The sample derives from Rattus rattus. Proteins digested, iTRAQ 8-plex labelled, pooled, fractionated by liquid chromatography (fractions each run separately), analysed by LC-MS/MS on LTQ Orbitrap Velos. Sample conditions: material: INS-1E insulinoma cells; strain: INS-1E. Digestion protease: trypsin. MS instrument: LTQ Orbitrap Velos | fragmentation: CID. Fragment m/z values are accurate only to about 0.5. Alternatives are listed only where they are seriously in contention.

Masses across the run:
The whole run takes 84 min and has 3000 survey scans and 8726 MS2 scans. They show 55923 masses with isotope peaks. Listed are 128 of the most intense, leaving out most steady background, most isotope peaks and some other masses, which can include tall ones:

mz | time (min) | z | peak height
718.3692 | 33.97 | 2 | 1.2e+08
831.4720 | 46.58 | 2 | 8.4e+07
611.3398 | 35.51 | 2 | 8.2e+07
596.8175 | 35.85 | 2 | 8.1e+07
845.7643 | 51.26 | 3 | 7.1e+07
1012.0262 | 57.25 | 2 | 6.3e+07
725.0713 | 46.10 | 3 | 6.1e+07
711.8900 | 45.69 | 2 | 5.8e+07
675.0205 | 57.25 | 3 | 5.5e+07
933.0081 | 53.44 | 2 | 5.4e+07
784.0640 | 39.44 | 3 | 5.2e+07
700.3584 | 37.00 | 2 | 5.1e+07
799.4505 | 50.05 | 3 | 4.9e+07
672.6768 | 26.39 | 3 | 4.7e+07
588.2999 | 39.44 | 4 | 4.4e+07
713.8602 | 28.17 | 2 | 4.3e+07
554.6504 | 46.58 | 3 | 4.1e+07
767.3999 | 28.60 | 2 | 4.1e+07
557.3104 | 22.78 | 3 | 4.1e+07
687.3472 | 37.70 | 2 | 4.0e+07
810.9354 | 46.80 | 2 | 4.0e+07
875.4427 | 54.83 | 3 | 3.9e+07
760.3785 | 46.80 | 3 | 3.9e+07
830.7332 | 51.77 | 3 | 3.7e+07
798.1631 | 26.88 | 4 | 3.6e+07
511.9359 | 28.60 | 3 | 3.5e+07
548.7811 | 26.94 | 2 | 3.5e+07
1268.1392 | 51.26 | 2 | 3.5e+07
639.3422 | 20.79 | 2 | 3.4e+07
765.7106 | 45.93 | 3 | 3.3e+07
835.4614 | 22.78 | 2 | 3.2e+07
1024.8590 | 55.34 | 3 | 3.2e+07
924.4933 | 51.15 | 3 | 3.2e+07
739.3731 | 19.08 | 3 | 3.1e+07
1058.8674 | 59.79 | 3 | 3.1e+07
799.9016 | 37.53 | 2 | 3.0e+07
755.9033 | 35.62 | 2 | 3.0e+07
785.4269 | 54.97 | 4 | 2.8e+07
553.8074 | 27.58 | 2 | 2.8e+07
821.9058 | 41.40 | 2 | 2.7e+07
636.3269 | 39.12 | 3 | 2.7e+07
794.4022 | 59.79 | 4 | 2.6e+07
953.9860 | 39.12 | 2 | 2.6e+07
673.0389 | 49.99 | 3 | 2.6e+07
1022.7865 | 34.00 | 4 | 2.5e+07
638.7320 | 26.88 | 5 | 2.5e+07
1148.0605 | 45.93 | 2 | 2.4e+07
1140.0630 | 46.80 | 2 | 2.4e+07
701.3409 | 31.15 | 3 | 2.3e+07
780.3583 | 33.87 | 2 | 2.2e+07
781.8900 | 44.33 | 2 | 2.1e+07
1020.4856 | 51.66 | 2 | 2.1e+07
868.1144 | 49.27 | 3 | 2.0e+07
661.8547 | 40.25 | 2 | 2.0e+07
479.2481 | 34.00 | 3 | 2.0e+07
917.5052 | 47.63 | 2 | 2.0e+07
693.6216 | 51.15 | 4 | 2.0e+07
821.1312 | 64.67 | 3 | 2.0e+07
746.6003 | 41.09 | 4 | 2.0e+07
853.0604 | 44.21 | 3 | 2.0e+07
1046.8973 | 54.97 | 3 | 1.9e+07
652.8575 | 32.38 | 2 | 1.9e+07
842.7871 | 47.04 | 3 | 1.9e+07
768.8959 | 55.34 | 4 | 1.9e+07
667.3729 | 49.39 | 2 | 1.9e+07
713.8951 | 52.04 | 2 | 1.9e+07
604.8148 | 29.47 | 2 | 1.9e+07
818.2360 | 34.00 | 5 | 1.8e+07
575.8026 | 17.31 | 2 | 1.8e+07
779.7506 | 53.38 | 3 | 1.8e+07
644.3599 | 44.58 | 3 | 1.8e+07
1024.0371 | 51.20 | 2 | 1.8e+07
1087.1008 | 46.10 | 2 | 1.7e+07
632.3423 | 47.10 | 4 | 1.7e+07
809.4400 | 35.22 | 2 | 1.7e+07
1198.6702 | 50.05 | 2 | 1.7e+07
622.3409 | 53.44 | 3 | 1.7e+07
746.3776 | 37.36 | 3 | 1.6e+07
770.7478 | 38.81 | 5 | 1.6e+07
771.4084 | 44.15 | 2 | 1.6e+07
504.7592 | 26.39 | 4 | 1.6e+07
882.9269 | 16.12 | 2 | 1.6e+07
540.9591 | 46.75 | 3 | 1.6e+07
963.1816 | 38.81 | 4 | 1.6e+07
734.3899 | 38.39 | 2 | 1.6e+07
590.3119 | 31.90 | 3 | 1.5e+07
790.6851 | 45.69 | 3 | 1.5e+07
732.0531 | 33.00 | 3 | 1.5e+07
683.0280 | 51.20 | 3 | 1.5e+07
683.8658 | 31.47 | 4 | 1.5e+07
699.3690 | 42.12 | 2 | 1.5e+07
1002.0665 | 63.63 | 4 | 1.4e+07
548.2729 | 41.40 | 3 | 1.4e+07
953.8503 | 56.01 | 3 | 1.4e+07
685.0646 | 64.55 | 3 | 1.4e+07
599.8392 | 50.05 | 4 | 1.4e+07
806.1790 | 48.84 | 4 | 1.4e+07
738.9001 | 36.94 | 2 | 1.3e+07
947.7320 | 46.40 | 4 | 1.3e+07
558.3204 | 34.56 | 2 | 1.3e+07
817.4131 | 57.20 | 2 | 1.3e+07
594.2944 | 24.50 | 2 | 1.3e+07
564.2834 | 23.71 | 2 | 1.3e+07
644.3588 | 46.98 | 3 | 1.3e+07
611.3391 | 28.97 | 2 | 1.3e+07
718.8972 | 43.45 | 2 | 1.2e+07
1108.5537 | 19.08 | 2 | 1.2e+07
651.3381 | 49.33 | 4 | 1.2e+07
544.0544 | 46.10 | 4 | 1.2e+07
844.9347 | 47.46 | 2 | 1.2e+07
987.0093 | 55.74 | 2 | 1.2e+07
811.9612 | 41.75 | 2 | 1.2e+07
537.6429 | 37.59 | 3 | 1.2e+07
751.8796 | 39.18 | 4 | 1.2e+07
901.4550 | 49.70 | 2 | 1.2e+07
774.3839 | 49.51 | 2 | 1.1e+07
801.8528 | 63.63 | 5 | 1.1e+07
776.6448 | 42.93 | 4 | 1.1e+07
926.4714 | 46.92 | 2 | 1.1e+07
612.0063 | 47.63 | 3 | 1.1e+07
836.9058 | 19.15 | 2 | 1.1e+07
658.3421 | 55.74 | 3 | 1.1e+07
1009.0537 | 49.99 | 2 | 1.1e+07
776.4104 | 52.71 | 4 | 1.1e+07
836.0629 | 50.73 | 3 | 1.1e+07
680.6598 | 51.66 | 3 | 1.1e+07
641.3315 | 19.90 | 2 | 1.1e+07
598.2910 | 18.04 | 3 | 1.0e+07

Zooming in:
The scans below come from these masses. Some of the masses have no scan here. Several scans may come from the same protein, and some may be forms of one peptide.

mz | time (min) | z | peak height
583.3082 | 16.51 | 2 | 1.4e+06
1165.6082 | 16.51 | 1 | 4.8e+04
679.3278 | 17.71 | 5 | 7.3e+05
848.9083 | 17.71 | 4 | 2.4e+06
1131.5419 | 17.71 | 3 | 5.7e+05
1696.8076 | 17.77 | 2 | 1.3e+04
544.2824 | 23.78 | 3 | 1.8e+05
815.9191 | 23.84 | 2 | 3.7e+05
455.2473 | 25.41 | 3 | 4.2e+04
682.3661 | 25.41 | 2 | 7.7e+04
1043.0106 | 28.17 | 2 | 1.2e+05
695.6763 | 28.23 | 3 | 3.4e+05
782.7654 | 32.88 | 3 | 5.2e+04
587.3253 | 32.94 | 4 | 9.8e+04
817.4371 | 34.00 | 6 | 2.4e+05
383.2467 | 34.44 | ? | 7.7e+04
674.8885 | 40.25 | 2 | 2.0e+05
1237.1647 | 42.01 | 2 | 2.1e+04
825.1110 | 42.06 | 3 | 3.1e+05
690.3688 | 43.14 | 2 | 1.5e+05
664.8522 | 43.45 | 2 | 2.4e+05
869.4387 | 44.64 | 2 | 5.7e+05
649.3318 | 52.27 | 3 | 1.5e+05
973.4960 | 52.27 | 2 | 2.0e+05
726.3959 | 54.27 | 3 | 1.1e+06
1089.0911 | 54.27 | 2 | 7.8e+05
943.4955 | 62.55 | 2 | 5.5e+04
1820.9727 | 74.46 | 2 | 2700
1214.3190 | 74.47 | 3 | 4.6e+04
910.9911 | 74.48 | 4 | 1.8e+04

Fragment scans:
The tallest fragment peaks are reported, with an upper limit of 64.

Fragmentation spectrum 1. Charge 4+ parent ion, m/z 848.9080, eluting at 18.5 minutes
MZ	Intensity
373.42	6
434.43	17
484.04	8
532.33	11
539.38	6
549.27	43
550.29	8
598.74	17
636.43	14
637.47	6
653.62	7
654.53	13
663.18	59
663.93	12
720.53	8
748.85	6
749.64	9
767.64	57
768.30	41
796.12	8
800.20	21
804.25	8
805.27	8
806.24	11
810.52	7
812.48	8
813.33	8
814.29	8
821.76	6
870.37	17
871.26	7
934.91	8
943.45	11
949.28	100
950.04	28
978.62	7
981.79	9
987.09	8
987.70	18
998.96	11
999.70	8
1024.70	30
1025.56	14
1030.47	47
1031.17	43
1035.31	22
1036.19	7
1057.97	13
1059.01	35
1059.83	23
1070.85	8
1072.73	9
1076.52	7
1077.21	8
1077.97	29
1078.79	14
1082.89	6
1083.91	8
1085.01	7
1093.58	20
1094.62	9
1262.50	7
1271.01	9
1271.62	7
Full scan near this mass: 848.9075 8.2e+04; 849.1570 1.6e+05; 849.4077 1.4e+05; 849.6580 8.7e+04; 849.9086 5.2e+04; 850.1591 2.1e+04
Peptide: (itraq8)-EDGNEEDK(itraq8)ENQGDETQGQQPPQRR [0.99]
Peak assignments: 653.62 -> y5; 484.04 -> y8 2+; 598.74 -> y10 2+; 663.18 -> y11 2+; 748.85 -> y13 2+; 870.37 -> y15 2+; 767.64 -> y17 3+; 434.43 -> b1; 549.27 -> b2; 978.62 -> b6; 1093.58 -> b7; 1035.31 -> b13 2+; 539.38 -> y4-NH3; 636.43 -> y5-NH3; 720.53 -> b4 or y12 2+; 949.28 -> b11 2+ or y22 3+; 550.29 -> b2 iso1; 637.47 -> y5-NH3 iso1

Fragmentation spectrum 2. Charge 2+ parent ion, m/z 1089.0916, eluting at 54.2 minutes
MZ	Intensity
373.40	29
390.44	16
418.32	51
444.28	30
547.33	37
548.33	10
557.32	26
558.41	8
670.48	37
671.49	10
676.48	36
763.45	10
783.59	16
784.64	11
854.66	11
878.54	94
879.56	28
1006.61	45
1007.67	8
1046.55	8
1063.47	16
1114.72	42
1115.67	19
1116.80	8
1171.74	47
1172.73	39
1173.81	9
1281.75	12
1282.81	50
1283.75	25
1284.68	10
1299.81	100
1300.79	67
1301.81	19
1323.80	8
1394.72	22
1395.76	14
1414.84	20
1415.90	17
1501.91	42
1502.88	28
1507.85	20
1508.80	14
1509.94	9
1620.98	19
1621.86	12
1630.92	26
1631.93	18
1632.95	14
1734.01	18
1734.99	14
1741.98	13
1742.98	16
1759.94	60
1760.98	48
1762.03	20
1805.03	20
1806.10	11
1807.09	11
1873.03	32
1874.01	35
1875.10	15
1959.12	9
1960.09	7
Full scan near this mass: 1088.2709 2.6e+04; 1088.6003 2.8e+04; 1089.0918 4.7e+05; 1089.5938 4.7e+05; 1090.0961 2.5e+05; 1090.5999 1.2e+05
Peptide: (itraq8)-IEESDQGPYAIILAPTR [0.99]
Peak assignments: 373.40 -> y3; 444.28 -> y4; 557.32 -> y5; 670.48 -> y6; 783.59 -> y7; 854.66 -> y8; 1114.72 -> y10; 1171.74 -> y11; 1299.81 -> y12; 1414.84 -> y13; 1501.91 -> y14; 1630.92 -> y15; 1759.94 -> y16; 418.32 -> b1; 547.33 -> b2; 676.48 -> b3; 763.45 -> b4; 878.54 -> b5; 1006.61 -> b6; 1063.47 -> b7; 1323.80 -> b9; 1394.72 -> b10; 1507.85 -> b11; 1620.98 -> b12; 1734.01 -> b13; 1805.03 -> b14; 1281.75 -> y12-H2O; 1282.81 -> y12-NH3; 1741.98 -> y16-H2O; 1742.98 -> y16-NH3; 1046.55 -> b7-NH3; 390.44 -> a1; 548.33 -> b2 iso1; 558.41 -> y5 iso1; 671.49 -> y6 iso1; 879.56 -> b5 iso1; 1007.67 -> b6 iso1; 1115.67 -> y10 iso1; 1172.73 -> y11 iso1; 1283.75 -> y12-NH3 iso1; 1300.79 -> y12 iso1; 1395.76 -> b10 iso1; 1415.90 -> y13 iso1; 1502.88 -> y14 iso1; 1508.80 -> b11 iso1; 1621.86 -> b12 iso1; 1631.93 -> y15 iso1; 1734.99 -> b13 iso1; 1760.98 -> y16 iso1; 1806.10 -> b14 iso1

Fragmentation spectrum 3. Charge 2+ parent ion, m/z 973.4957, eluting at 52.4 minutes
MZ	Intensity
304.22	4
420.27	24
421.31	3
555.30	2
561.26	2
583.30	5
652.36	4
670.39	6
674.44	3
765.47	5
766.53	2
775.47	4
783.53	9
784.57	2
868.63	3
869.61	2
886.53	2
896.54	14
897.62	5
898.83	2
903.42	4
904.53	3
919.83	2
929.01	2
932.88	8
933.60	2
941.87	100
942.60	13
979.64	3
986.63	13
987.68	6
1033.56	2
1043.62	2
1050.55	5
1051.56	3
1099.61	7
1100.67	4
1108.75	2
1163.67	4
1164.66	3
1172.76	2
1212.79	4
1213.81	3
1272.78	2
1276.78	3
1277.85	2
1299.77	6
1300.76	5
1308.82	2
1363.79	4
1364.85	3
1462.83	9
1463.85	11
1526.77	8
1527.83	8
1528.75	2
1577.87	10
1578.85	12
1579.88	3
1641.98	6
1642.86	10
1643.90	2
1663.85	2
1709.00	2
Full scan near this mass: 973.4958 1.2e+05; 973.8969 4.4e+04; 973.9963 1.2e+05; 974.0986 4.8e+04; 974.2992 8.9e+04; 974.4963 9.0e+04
Peptide: (itraq8)-DYSLIM(ox)QTLQEER [0.99]
Peak assignments: 304.22 -> y2; 561.26 -> y4; 674.44 -> y5; 775.47 -> y6; 903.42 -> y7; 1050.55 -> y8; 1163.67 -> y9; 1276.78 -> y10; 1363.79 -> y11; 1526.77 -> y12; 420.27 -> b1; 583.30 -> b2; 670.39 -> b3; 783.53 -> b4; 896.54 -> b5; 1043.62 -> b6; 1272.78 -> b8; 1642.86 -> b11; 886.53 -> y7-NH3; 652.36 -> b3-H2O; 765.47 -> b4-H2O; 555.30 -> a2; 868.63 -> a5; 421.31 -> b1 iso1; 766.53 -> b4-H2O iso1; 784.57 -> b4 iso1; 897.62 -> b5 iso1; 1051.56 -> y8 iso1; 1164.66 -> y9 iso1; 1277.85 -> y10 iso1; 1364.85 -> y11 iso1; 1527.83 -> y12 iso1; 1643.90 -> b11 iso1

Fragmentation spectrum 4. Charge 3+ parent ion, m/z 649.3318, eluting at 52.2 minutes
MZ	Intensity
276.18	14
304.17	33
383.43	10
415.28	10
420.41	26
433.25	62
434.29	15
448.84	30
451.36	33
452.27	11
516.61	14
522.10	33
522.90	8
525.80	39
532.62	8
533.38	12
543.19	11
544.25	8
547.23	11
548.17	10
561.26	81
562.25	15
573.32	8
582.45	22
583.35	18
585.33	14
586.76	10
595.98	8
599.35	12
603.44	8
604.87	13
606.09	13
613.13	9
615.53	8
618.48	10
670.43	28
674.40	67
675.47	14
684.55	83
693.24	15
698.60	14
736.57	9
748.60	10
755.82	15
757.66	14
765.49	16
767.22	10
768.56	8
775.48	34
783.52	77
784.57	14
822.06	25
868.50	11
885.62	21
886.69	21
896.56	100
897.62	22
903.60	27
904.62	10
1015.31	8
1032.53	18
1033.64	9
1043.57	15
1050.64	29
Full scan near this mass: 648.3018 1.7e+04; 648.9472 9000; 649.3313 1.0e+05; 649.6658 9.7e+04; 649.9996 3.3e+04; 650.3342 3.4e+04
The same neutral mass as scan 3, at another charge and at about the same time. Recurring here: that scan's b5, b6, y2, y4, y5, y6, y7 and y8.
Peptide: (itraq8)-DYSLIM(ox)QTLQEER [0.99]
Peak assignments: 304.17 -> y2; 433.25 -> y3; 561.26 -> y4; 674.40 -> y5; 775.48 -> y6; 903.60 -> y7; 1050.64 -> y8; 525.80 -> y8 2+; 582.45 -> y9 2+; 670.43 -> b3; 783.52 -> b4; 896.56 -> b5; 1043.57 -> b6; 522.10 -> b6 2+; 757.66 -> b10 2+; 822.06 -> b11 2+; 415.28 -> y3-H2O; 765.49 -> b4-H2O; 684.55 -> b9-H2O 2+; 748.60 -> b10-H2O 2+; 434.29 -> y3 iso1; 562.25 -> y4 iso1; 675.47 -> y5 iso1; 784.57 -> b4 iso1; 897.62 -> b5 iso1; 904.62 -> y7 iso1

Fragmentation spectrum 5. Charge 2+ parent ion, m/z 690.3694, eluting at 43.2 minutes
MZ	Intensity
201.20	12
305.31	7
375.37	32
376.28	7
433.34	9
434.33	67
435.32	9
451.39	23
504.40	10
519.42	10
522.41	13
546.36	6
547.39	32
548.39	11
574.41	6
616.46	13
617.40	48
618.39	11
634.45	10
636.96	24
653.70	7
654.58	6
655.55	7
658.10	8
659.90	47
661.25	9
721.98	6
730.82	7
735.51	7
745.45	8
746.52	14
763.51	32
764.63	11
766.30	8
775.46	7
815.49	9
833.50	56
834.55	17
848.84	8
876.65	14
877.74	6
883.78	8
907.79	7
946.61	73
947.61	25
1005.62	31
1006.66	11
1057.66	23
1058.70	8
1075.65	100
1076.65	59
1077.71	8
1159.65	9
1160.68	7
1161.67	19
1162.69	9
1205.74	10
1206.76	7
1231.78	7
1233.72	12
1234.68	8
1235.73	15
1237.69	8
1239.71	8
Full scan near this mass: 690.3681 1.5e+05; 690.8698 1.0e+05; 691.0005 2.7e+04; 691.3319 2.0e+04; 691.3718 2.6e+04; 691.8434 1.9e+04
Peptide: (itraq8)-ELSELEAER [0.99]
Peak assignments: 375.37 -> y3; 504.40 -> y4; 617.40 -> y5; 746.52 -> y6; 833.50 -> y7; 946.61 -> y8; 434.33 -> b1; 547.39 -> b2; 634.45 -> b3; 763.51 -> b4; 876.65 -> b5; 1005.62 -> b6; 1205.74 -> b8; 815.49 -> y7-H2O; 616.46 -> b3-H2O; 745.45 -> b4-H2O; 519.42 -> a2; 735.51 -> a4; 376.28 -> y3 iso1; 435.32 -> b1 iso1; 548.39 -> b2 iso1; 618.39 -> y5 iso1; 764.63 -> b4 iso1; 834.55 -> y7 iso1; 877.74 -> b5 iso1; 947.61 -> y8 iso1; 1006.66 -> b6 iso1; 1206.76 -> b8 iso1

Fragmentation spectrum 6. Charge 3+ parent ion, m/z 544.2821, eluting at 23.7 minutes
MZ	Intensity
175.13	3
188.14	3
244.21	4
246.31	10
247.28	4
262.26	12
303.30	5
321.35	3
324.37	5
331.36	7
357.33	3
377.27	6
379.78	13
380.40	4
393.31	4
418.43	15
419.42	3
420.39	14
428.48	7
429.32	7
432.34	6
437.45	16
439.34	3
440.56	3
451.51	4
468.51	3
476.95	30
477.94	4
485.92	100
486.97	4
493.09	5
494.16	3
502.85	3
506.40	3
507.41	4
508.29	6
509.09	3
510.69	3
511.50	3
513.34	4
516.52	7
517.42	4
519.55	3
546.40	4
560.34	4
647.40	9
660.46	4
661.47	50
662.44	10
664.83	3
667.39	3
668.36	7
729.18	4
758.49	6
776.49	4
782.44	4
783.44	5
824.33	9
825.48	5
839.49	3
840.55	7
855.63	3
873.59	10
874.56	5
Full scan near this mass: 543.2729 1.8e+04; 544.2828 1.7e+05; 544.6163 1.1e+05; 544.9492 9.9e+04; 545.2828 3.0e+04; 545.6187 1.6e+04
Peptide: (itraq8)-IQDPPESQEQR [0.99]
Peak assignments: 175.13 -> y1; 303.30 -> y2; 432.34 -> y3; 560.34 -> y4; 647.40 -> y5; 324.37 -> y5 2+; 776.49 -> y6; 873.59 -> y7; 437.45 -> y7 2+; 485.92 -> y8 2+; 418.43 -> b1; 546.40 -> b2; 661.47 -> b3; 758.49 -> b4; 855.63 -> b5; 476.95 -> y8-H2O 2+; 379.78 -> y6-H2O 2+ or b4 2+; 662.44 -> b3 iso1; 874.56 -> y7 iso1

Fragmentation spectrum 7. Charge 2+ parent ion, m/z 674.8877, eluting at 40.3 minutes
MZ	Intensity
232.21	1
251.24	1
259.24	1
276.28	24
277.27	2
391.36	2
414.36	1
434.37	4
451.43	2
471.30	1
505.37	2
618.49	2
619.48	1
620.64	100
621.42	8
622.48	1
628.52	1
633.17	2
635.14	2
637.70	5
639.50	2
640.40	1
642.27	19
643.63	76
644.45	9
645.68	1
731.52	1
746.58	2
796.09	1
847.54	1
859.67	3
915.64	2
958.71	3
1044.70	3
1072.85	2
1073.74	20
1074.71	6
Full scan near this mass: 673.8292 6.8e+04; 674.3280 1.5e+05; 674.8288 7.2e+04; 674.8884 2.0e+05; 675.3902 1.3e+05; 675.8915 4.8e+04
Peptide: (itraq8)-EAIQLVN(deam)TR [0.99]
Peak assignments: 276.28 -> y2; 434.37 -> b1; 505.37 -> b2; 618.49 -> b3; 746.58 -> b4; 859.67 -> b5; 958.71 -> b6; 1073.74 -> b7; 619.48 -> b3 iso1; 1074.71 -> b7 iso1

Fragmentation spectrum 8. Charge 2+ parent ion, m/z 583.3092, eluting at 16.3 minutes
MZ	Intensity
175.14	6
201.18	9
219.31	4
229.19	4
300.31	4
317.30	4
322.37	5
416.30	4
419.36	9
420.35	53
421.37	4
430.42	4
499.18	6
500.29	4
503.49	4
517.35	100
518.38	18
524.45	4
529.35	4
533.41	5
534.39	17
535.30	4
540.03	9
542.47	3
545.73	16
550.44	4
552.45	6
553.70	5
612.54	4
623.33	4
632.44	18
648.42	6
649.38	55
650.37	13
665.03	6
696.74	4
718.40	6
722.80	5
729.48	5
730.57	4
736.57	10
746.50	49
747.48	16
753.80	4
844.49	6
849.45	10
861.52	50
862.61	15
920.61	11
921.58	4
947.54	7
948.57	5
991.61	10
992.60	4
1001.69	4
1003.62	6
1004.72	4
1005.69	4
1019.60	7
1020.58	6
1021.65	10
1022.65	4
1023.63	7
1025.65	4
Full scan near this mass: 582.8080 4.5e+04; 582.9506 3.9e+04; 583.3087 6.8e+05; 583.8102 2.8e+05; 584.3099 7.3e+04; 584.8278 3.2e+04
Peptide: (itraq8)-DNDSLAAR [0.99]
Peak assignments: 175.14 -> y1; 317.30 -> y3; 430.42 -> y4; 517.35 -> y5; 632.44 -> y6; 746.50 -> y7; 420.35 -> b1; 534.39 -> b2; 649.38 -> b3; 736.57 -> b4; 849.45 -> b5; 920.61 -> b6; 991.61 -> b7; 229.19 -> y2-NH3; 300.31 -> y3-NH3; 729.48 -> y7-NH3; 718.40 -> b4-H2O; 421.37 -> b1 iso1; 518.38 -> y5 iso1; 535.30 -> b2 iso1; 650.37 -> b3 iso1; 747.48 -> y7 iso1; 921.58 -> b6 iso1; 992.60 -> b7 iso1

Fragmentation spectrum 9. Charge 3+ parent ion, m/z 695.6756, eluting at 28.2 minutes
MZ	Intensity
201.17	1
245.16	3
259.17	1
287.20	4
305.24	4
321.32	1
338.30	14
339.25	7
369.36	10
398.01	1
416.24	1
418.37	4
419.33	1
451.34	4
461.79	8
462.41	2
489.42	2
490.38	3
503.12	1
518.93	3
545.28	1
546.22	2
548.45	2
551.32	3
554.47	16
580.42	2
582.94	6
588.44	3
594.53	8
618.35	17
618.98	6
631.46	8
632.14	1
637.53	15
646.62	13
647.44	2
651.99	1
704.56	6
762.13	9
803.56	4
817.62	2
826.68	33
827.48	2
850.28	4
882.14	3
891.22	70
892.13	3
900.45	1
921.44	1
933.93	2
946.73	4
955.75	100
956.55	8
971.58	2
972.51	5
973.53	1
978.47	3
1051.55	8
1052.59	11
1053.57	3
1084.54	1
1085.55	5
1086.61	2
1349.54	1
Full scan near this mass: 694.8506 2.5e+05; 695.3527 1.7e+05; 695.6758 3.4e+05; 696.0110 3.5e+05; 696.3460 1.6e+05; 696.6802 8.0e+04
Peptide: (ac)-MIEK(itraq8)MQGSRMDEQR [0.99]
Peak assignments: 921.44 -> y7; 978.47 -> y8; 287.20 -> b2; 554.47 -> b6 2+; 582.94 -> b7 2+; 704.56 -> b9 2+; 955.75 -> b13 2+; 594.53 -> y12-H2O 3+

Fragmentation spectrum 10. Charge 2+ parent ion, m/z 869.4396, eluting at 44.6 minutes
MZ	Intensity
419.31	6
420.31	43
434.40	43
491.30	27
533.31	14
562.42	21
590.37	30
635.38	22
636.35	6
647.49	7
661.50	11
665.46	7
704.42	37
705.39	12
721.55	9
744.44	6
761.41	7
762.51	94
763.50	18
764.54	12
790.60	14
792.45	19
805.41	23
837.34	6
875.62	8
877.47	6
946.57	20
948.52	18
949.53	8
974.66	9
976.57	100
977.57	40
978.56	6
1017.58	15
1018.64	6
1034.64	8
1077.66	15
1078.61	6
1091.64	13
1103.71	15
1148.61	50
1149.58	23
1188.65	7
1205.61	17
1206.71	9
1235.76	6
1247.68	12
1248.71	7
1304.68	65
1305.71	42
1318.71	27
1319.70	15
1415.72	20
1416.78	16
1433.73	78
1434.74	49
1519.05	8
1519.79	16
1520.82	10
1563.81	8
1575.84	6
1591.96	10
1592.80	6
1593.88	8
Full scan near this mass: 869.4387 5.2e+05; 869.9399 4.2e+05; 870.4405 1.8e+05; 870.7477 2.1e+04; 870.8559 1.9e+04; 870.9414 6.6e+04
Peptide: (itraq8)-DIQEALEAC(cam)QTR [0.90]
Peak assignments: 635.38 -> y5; 877.47 -> y7; 948.52 -> y8; 1077.66 -> y9; 1205.61 -> y10; 1318.71 -> y11; 420.31 -> b1; 533.31 -> b2; 661.50 -> b3; 790.60 -> b4; 974.66 -> b6; 1103.71 -> b7; 1563.81 -> b11; 1188.65 -> y10-NH3; 762.51 -> a4; 946.57 -> a6; 636.35 -> y5 iso1; 949.53 -> y8 iso1; 1078.61 -> y9 iso1; 1206.71 -> y10 iso1; 1319.70 -> y11 iso1

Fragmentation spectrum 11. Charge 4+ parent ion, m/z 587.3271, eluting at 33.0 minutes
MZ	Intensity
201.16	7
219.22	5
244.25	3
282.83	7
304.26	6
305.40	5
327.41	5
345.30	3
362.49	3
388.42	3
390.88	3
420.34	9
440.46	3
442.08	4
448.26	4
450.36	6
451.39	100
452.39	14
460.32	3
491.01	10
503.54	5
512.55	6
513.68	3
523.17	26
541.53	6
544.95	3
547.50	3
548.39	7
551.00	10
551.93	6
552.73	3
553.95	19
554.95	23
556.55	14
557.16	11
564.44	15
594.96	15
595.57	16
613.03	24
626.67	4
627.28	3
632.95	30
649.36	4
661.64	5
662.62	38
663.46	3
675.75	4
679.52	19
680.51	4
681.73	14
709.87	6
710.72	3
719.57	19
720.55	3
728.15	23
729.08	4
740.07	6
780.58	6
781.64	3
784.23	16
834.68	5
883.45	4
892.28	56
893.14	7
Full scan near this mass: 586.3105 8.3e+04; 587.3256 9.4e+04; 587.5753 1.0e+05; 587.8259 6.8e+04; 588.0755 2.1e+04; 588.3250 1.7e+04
Peptide: (itraq8)-N(deam)QK(itraq8)DEVNETDLK(itraq8) [0.95]
Peak assignments: 451.39 -> y1; 564.44 -> y2; 679.52 -> y3; 780.58 -> y4; 512.55 -> y6 2+; 420.34 -> b1; 548.39 -> b2; 491.01 -> b3 2+; 613.03 -> b5 2+; 662.62 -> b6 2+; 719.57 -> b7 2+; 784.23 -> b8 2+; 834.68 -> b9 2+; 892.28 -> b10 2+; 452.39 -> y1 iso1; 680.51 -> y3 iso1; 781.64 -> y4 iso1

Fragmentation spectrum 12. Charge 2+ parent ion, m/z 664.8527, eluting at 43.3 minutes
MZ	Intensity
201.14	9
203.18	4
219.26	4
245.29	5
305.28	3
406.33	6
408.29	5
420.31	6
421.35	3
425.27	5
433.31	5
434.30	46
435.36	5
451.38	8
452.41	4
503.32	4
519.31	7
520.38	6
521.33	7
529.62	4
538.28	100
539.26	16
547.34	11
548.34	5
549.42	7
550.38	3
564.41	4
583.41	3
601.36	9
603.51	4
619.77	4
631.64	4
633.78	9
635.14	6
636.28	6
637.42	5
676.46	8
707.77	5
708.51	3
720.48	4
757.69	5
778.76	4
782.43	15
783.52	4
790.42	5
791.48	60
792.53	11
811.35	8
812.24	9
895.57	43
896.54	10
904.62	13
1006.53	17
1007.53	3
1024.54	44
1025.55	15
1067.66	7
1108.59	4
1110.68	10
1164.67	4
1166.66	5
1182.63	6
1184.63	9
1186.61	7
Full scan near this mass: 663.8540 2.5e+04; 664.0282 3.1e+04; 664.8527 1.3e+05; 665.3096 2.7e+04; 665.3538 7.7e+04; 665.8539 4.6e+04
Peptide: (itraq8)-EIEDLYSR [0.99]
Peak assignments: 425.27 -> y3; 538.28 -> y4; 782.43 -> y6; 895.57 -> y7; 434.30 -> b1; 547.34 -> b2; 676.46 -> b3; 791.48 -> b4; 904.62 -> b5; 1067.66 -> b6; 408.29 -> y3-NH3; 521.33 -> y4-NH3; 636.28 -> y5-NH3; 406.33 -> a1; 519.31 -> a2; 435.36 -> b1 iso1; 539.26 -> y4 iso1; 548.34 -> b2 iso1; 783.52 -> y6 iso1; 792.53 -> b4 iso1; 896.54 -> y7 iso1

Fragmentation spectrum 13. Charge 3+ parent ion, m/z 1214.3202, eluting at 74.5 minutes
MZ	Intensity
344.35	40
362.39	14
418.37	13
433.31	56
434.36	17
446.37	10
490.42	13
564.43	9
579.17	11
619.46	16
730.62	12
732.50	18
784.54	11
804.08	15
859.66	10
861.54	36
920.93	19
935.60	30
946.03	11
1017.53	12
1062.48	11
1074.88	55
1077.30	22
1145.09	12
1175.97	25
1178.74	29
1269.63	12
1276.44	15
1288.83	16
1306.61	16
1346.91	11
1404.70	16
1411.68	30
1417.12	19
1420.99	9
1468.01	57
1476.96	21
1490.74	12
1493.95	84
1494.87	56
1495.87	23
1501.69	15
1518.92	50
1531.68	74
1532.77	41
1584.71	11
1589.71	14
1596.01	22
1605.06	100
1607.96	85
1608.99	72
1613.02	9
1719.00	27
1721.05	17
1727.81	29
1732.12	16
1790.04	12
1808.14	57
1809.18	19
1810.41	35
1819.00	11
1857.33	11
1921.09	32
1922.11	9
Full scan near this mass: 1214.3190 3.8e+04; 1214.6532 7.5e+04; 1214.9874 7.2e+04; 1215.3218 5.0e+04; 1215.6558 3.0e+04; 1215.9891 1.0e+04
Peptide: (itraq8)-LSREEGTSLSLENLSLNPYEGLLLQFPFVA [0.90]
Peak assignments: 433.31 -> y4; 1493.95 -> y13; 1607.96 -> y14; 1808.14 -> y16; 418.37 -> b1; 804.08 -> b12 2+; 1017.53 -> b16 2+; 1074.88 -> b17 2+; 1269.63 -> b20 2+; 1531.68 -> b25 2+; 1605.06 -> b26 2+; 1790.04 -> y16-H2O; 1346.91 -> b10-H2O; 1288.83 -> b21-H2O 2+; 1596.01 -> b26-H2O 2+; 1721.05 -> y15 or b13; 1921.09 -> y17 or b15; 434.36 -> y4 iso1; 1494.87 -> y13 iso1; 1608.99 -> y14 iso1; 1809.18 -> y16 iso1

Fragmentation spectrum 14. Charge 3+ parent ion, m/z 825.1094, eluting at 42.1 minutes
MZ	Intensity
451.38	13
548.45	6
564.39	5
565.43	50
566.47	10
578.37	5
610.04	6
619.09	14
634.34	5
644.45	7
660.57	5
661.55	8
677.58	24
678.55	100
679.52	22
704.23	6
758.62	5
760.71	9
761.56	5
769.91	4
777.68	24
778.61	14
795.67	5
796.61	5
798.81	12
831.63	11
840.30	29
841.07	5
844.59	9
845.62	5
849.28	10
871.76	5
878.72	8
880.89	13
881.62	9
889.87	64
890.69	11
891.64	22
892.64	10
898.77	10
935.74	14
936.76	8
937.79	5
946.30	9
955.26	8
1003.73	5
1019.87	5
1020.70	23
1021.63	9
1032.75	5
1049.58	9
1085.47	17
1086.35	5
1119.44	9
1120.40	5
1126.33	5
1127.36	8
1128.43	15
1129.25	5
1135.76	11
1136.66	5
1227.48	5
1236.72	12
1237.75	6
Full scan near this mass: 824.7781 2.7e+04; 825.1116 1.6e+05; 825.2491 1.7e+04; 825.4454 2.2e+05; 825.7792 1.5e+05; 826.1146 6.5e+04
Peptide: (itraq8)-SGEVTLEDTSTNGTVINK(itraq8) [0.99]
Peak assignments: 451.38 -> y1; 565.43 -> y2; 678.55 -> y3; 777.68 -> y4; 878.72 -> y5; 935.74 -> y6; 578.37 -> b3; 677.58 -> b4; 891.64 -> b6; 1020.70 -> b7; 1135.76 -> b8; 1236.72 -> b9; 619.09 -> b9 2+; 798.81 -> b13 2+; 849.28 -> b14 2+; 898.77 -> b15 2+; 955.26 -> b16 2+; 548.45 -> y2-NH3; 889.87 -> b15-H2O 2+; 946.30 -> b16-H2O 2+; 566.47 -> y2 iso1; 679.52 -> y3 iso1; 892.64 -> b6 iso1; 936.76 -> y6 iso1; 1021.63 -> b7 iso1; 1136.66 -> b8 iso1

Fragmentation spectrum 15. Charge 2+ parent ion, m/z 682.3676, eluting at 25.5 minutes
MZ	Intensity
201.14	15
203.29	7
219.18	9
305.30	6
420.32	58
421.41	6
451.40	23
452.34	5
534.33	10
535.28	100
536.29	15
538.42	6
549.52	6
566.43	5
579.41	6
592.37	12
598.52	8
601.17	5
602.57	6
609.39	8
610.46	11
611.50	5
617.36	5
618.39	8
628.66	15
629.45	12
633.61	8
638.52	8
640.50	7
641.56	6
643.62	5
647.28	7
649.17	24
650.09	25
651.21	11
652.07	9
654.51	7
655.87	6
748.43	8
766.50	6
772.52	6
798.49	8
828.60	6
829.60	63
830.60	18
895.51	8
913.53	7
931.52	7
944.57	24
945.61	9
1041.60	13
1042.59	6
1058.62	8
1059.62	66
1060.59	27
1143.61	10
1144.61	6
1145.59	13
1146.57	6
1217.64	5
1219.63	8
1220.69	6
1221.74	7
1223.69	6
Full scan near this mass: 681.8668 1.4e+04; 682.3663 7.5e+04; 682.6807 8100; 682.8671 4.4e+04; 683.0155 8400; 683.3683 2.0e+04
Peptide: (itraq8)-DDGSSFK(itraq8) [0.95]
Peak assignments: 451.40 -> y1; 598.52 -> y2; 772.52 -> y4; 829.60 -> y5; 944.57 -> y6; 420.32 -> b1; 535.28 -> b2; 592.37 -> b3; 766.50 -> b5; 913.53 -> b6; 748.43 -> b5-H2O; 895.51 -> b6-H2O; 421.41 -> b1 iso1; 452.34 -> y1 iso1; 536.29 -> b2 iso1; 830.60 -> y5 iso1; 945.61 -> y6 iso1

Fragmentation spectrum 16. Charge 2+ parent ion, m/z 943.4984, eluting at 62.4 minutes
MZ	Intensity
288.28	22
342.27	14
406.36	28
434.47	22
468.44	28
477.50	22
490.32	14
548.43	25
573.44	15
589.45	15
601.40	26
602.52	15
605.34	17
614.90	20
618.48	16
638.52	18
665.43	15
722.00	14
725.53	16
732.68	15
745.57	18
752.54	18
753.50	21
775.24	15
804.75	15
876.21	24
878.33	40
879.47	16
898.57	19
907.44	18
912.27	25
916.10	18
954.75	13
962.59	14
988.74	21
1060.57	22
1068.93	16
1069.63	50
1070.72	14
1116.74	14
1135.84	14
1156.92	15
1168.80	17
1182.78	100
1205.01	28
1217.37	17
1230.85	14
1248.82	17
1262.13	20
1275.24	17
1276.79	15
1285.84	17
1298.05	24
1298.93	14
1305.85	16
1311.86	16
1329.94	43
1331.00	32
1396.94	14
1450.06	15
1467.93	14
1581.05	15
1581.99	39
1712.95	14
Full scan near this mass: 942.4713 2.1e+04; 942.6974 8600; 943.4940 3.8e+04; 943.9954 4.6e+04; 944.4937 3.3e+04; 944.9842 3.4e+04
Peptide: unknown

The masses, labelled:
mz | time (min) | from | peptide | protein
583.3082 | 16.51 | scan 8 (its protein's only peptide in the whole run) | (itraq8)-DNDSLAAR | Aldh18a1 (rests on one peptide)
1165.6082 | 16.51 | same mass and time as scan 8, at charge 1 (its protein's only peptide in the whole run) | (itraq8)-DNDSLAAR | Aldh18a1 (rests on one peptide)
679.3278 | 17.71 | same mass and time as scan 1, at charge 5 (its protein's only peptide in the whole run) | (itraq8)-EDGNEEDK(itraq8)ENQGDETQGQQPPQRR | Ybx1 (rests on one peptide)
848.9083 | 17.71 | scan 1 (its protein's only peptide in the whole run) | (itraq8)-EDGNEEDK(itraq8)ENQGDETQGQQPPQRR | Ybx1 (rests on one peptide)
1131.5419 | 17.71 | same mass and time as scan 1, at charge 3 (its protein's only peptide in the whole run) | (itraq8)-EDGNEEDK(itraq8)ENQGDETQGQQPPQRR | Ybx1 (rests on one peptide)
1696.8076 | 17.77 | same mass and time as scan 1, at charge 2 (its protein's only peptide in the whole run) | (itraq8)-EDGNEEDK(itraq8)ENQGDETQGQQPPQRR | Ybx1 (rests on one peptide)
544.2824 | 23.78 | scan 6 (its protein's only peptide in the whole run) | (itraq8)-IQDPPESQEQR | Gem-associated protein 7 (A6J8P8) (rests on one peptide)
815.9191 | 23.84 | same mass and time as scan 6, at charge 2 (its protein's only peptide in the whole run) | (itraq8)-IQDPPESQEQR | Gem-associated protein 7 (A6J8P8) (rests on one peptide)
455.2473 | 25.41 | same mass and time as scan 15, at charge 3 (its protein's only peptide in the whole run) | (itraq8)-DDGSSFK(itraq8) | Rfc1 (rests on one peptide)
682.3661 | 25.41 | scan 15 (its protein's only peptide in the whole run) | (itraq8)-DDGSSFK(itraq8) | Rfc1 (rests on one peptide)
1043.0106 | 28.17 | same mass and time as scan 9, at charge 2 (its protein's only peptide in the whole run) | (ac)-MIEK(itraq8)MQGSRMDEQR | Rap1gap (rests on one peptide)
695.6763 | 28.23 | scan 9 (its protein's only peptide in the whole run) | (ac)-MIEK(itraq8)MQGSRMDEQR | Rap1gap (rests on one peptide)
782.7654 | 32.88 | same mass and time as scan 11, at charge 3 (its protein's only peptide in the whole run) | (itraq8)-N(deam)QK(itraq8)DEVNETDLK(itraq8) | Slc3a2 (rests on one peptide)
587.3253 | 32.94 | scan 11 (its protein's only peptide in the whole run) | (itraq8)-N(deam)QK(itraq8)DEVNETDLK(itraq8) | Slc3a2 (rests on one peptide)
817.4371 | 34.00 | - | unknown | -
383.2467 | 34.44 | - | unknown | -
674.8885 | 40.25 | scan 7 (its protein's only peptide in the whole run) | (itraq8)-EAIQLVN(deam)TR | Aldh18a1 (rests on one peptide)
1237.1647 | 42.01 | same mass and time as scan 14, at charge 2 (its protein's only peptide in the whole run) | (itraq8)-SGEVTLEDTSTNGTVINK(itraq8) | Chfr (rests on one peptide)
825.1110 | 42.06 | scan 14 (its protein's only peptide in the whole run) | (itraq8)-SGEVTLEDTSTNGTVINK(itraq8) | Chfr (rests on one peptide)
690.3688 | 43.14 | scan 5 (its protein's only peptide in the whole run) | (itraq8)-ELSELEAER | Ccdc88c (rests on one peptide)
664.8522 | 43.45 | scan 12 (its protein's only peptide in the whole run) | (itraq8)-EIEDLYSR | Wnk4 (rests on one peptide)
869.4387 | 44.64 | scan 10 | (itraq8)-DIQEALEAC(cam)QTR | Tmcc1
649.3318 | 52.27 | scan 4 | (itraq8)-DYSLIM(ox)QTLQEER | Tmcc1
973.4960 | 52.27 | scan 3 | (itraq8)-DYSLIM(ox)QTLQEER | Tmcc1
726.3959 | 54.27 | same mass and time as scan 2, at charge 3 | (itraq8)-IEESDQGPYAIILAPTR | Ddx23
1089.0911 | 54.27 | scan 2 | (itraq8)-IEESDQGPYAIILAPTR | Ddx23
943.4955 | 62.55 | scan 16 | unknown | -
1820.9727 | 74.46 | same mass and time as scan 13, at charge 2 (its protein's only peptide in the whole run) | (itraq8)-LSREEGTSLSLENLSLNPYEGLLLQFPFVA | Slc3a2 (rests on one peptide)
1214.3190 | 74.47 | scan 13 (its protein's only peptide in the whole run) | (itraq8)-LSREEGTSLSLENLSLNPYEGLLLQFPFVA | Slc3a2 (rests on one peptide)
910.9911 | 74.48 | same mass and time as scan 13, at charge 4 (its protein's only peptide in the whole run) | (itraq8)-LSREEGTSLSLENLSLNPYEGLLLQFPFVA | Slc3a2 (rests on one peptide)

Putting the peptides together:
- Scans 3, 4 and 10: 2 peptides of Transmembrane and coiled-coil domain family 1 (Tmcc1, D3ZH14, Rattus norvegicus). These scans cover residues 530-542 and 587-598 of its 693 residues.
- Scans 7 and 8: 2 peptides of Delta-1-pyrroline-5-carboxylate synthase (Aldh18a1, A0A8I6AAN3, Rattus norvegicus). These scans cover residues 245-252 and 531-539 of its 795 residues.
- Scans 11 and 13: 2 peptides of Amino acid transporter heavy chain SLC3A2 (Slc3a2, Q794F9, Rattus norvegicus). These scans cover residues 160-171 and 498-527 of its 527 residues.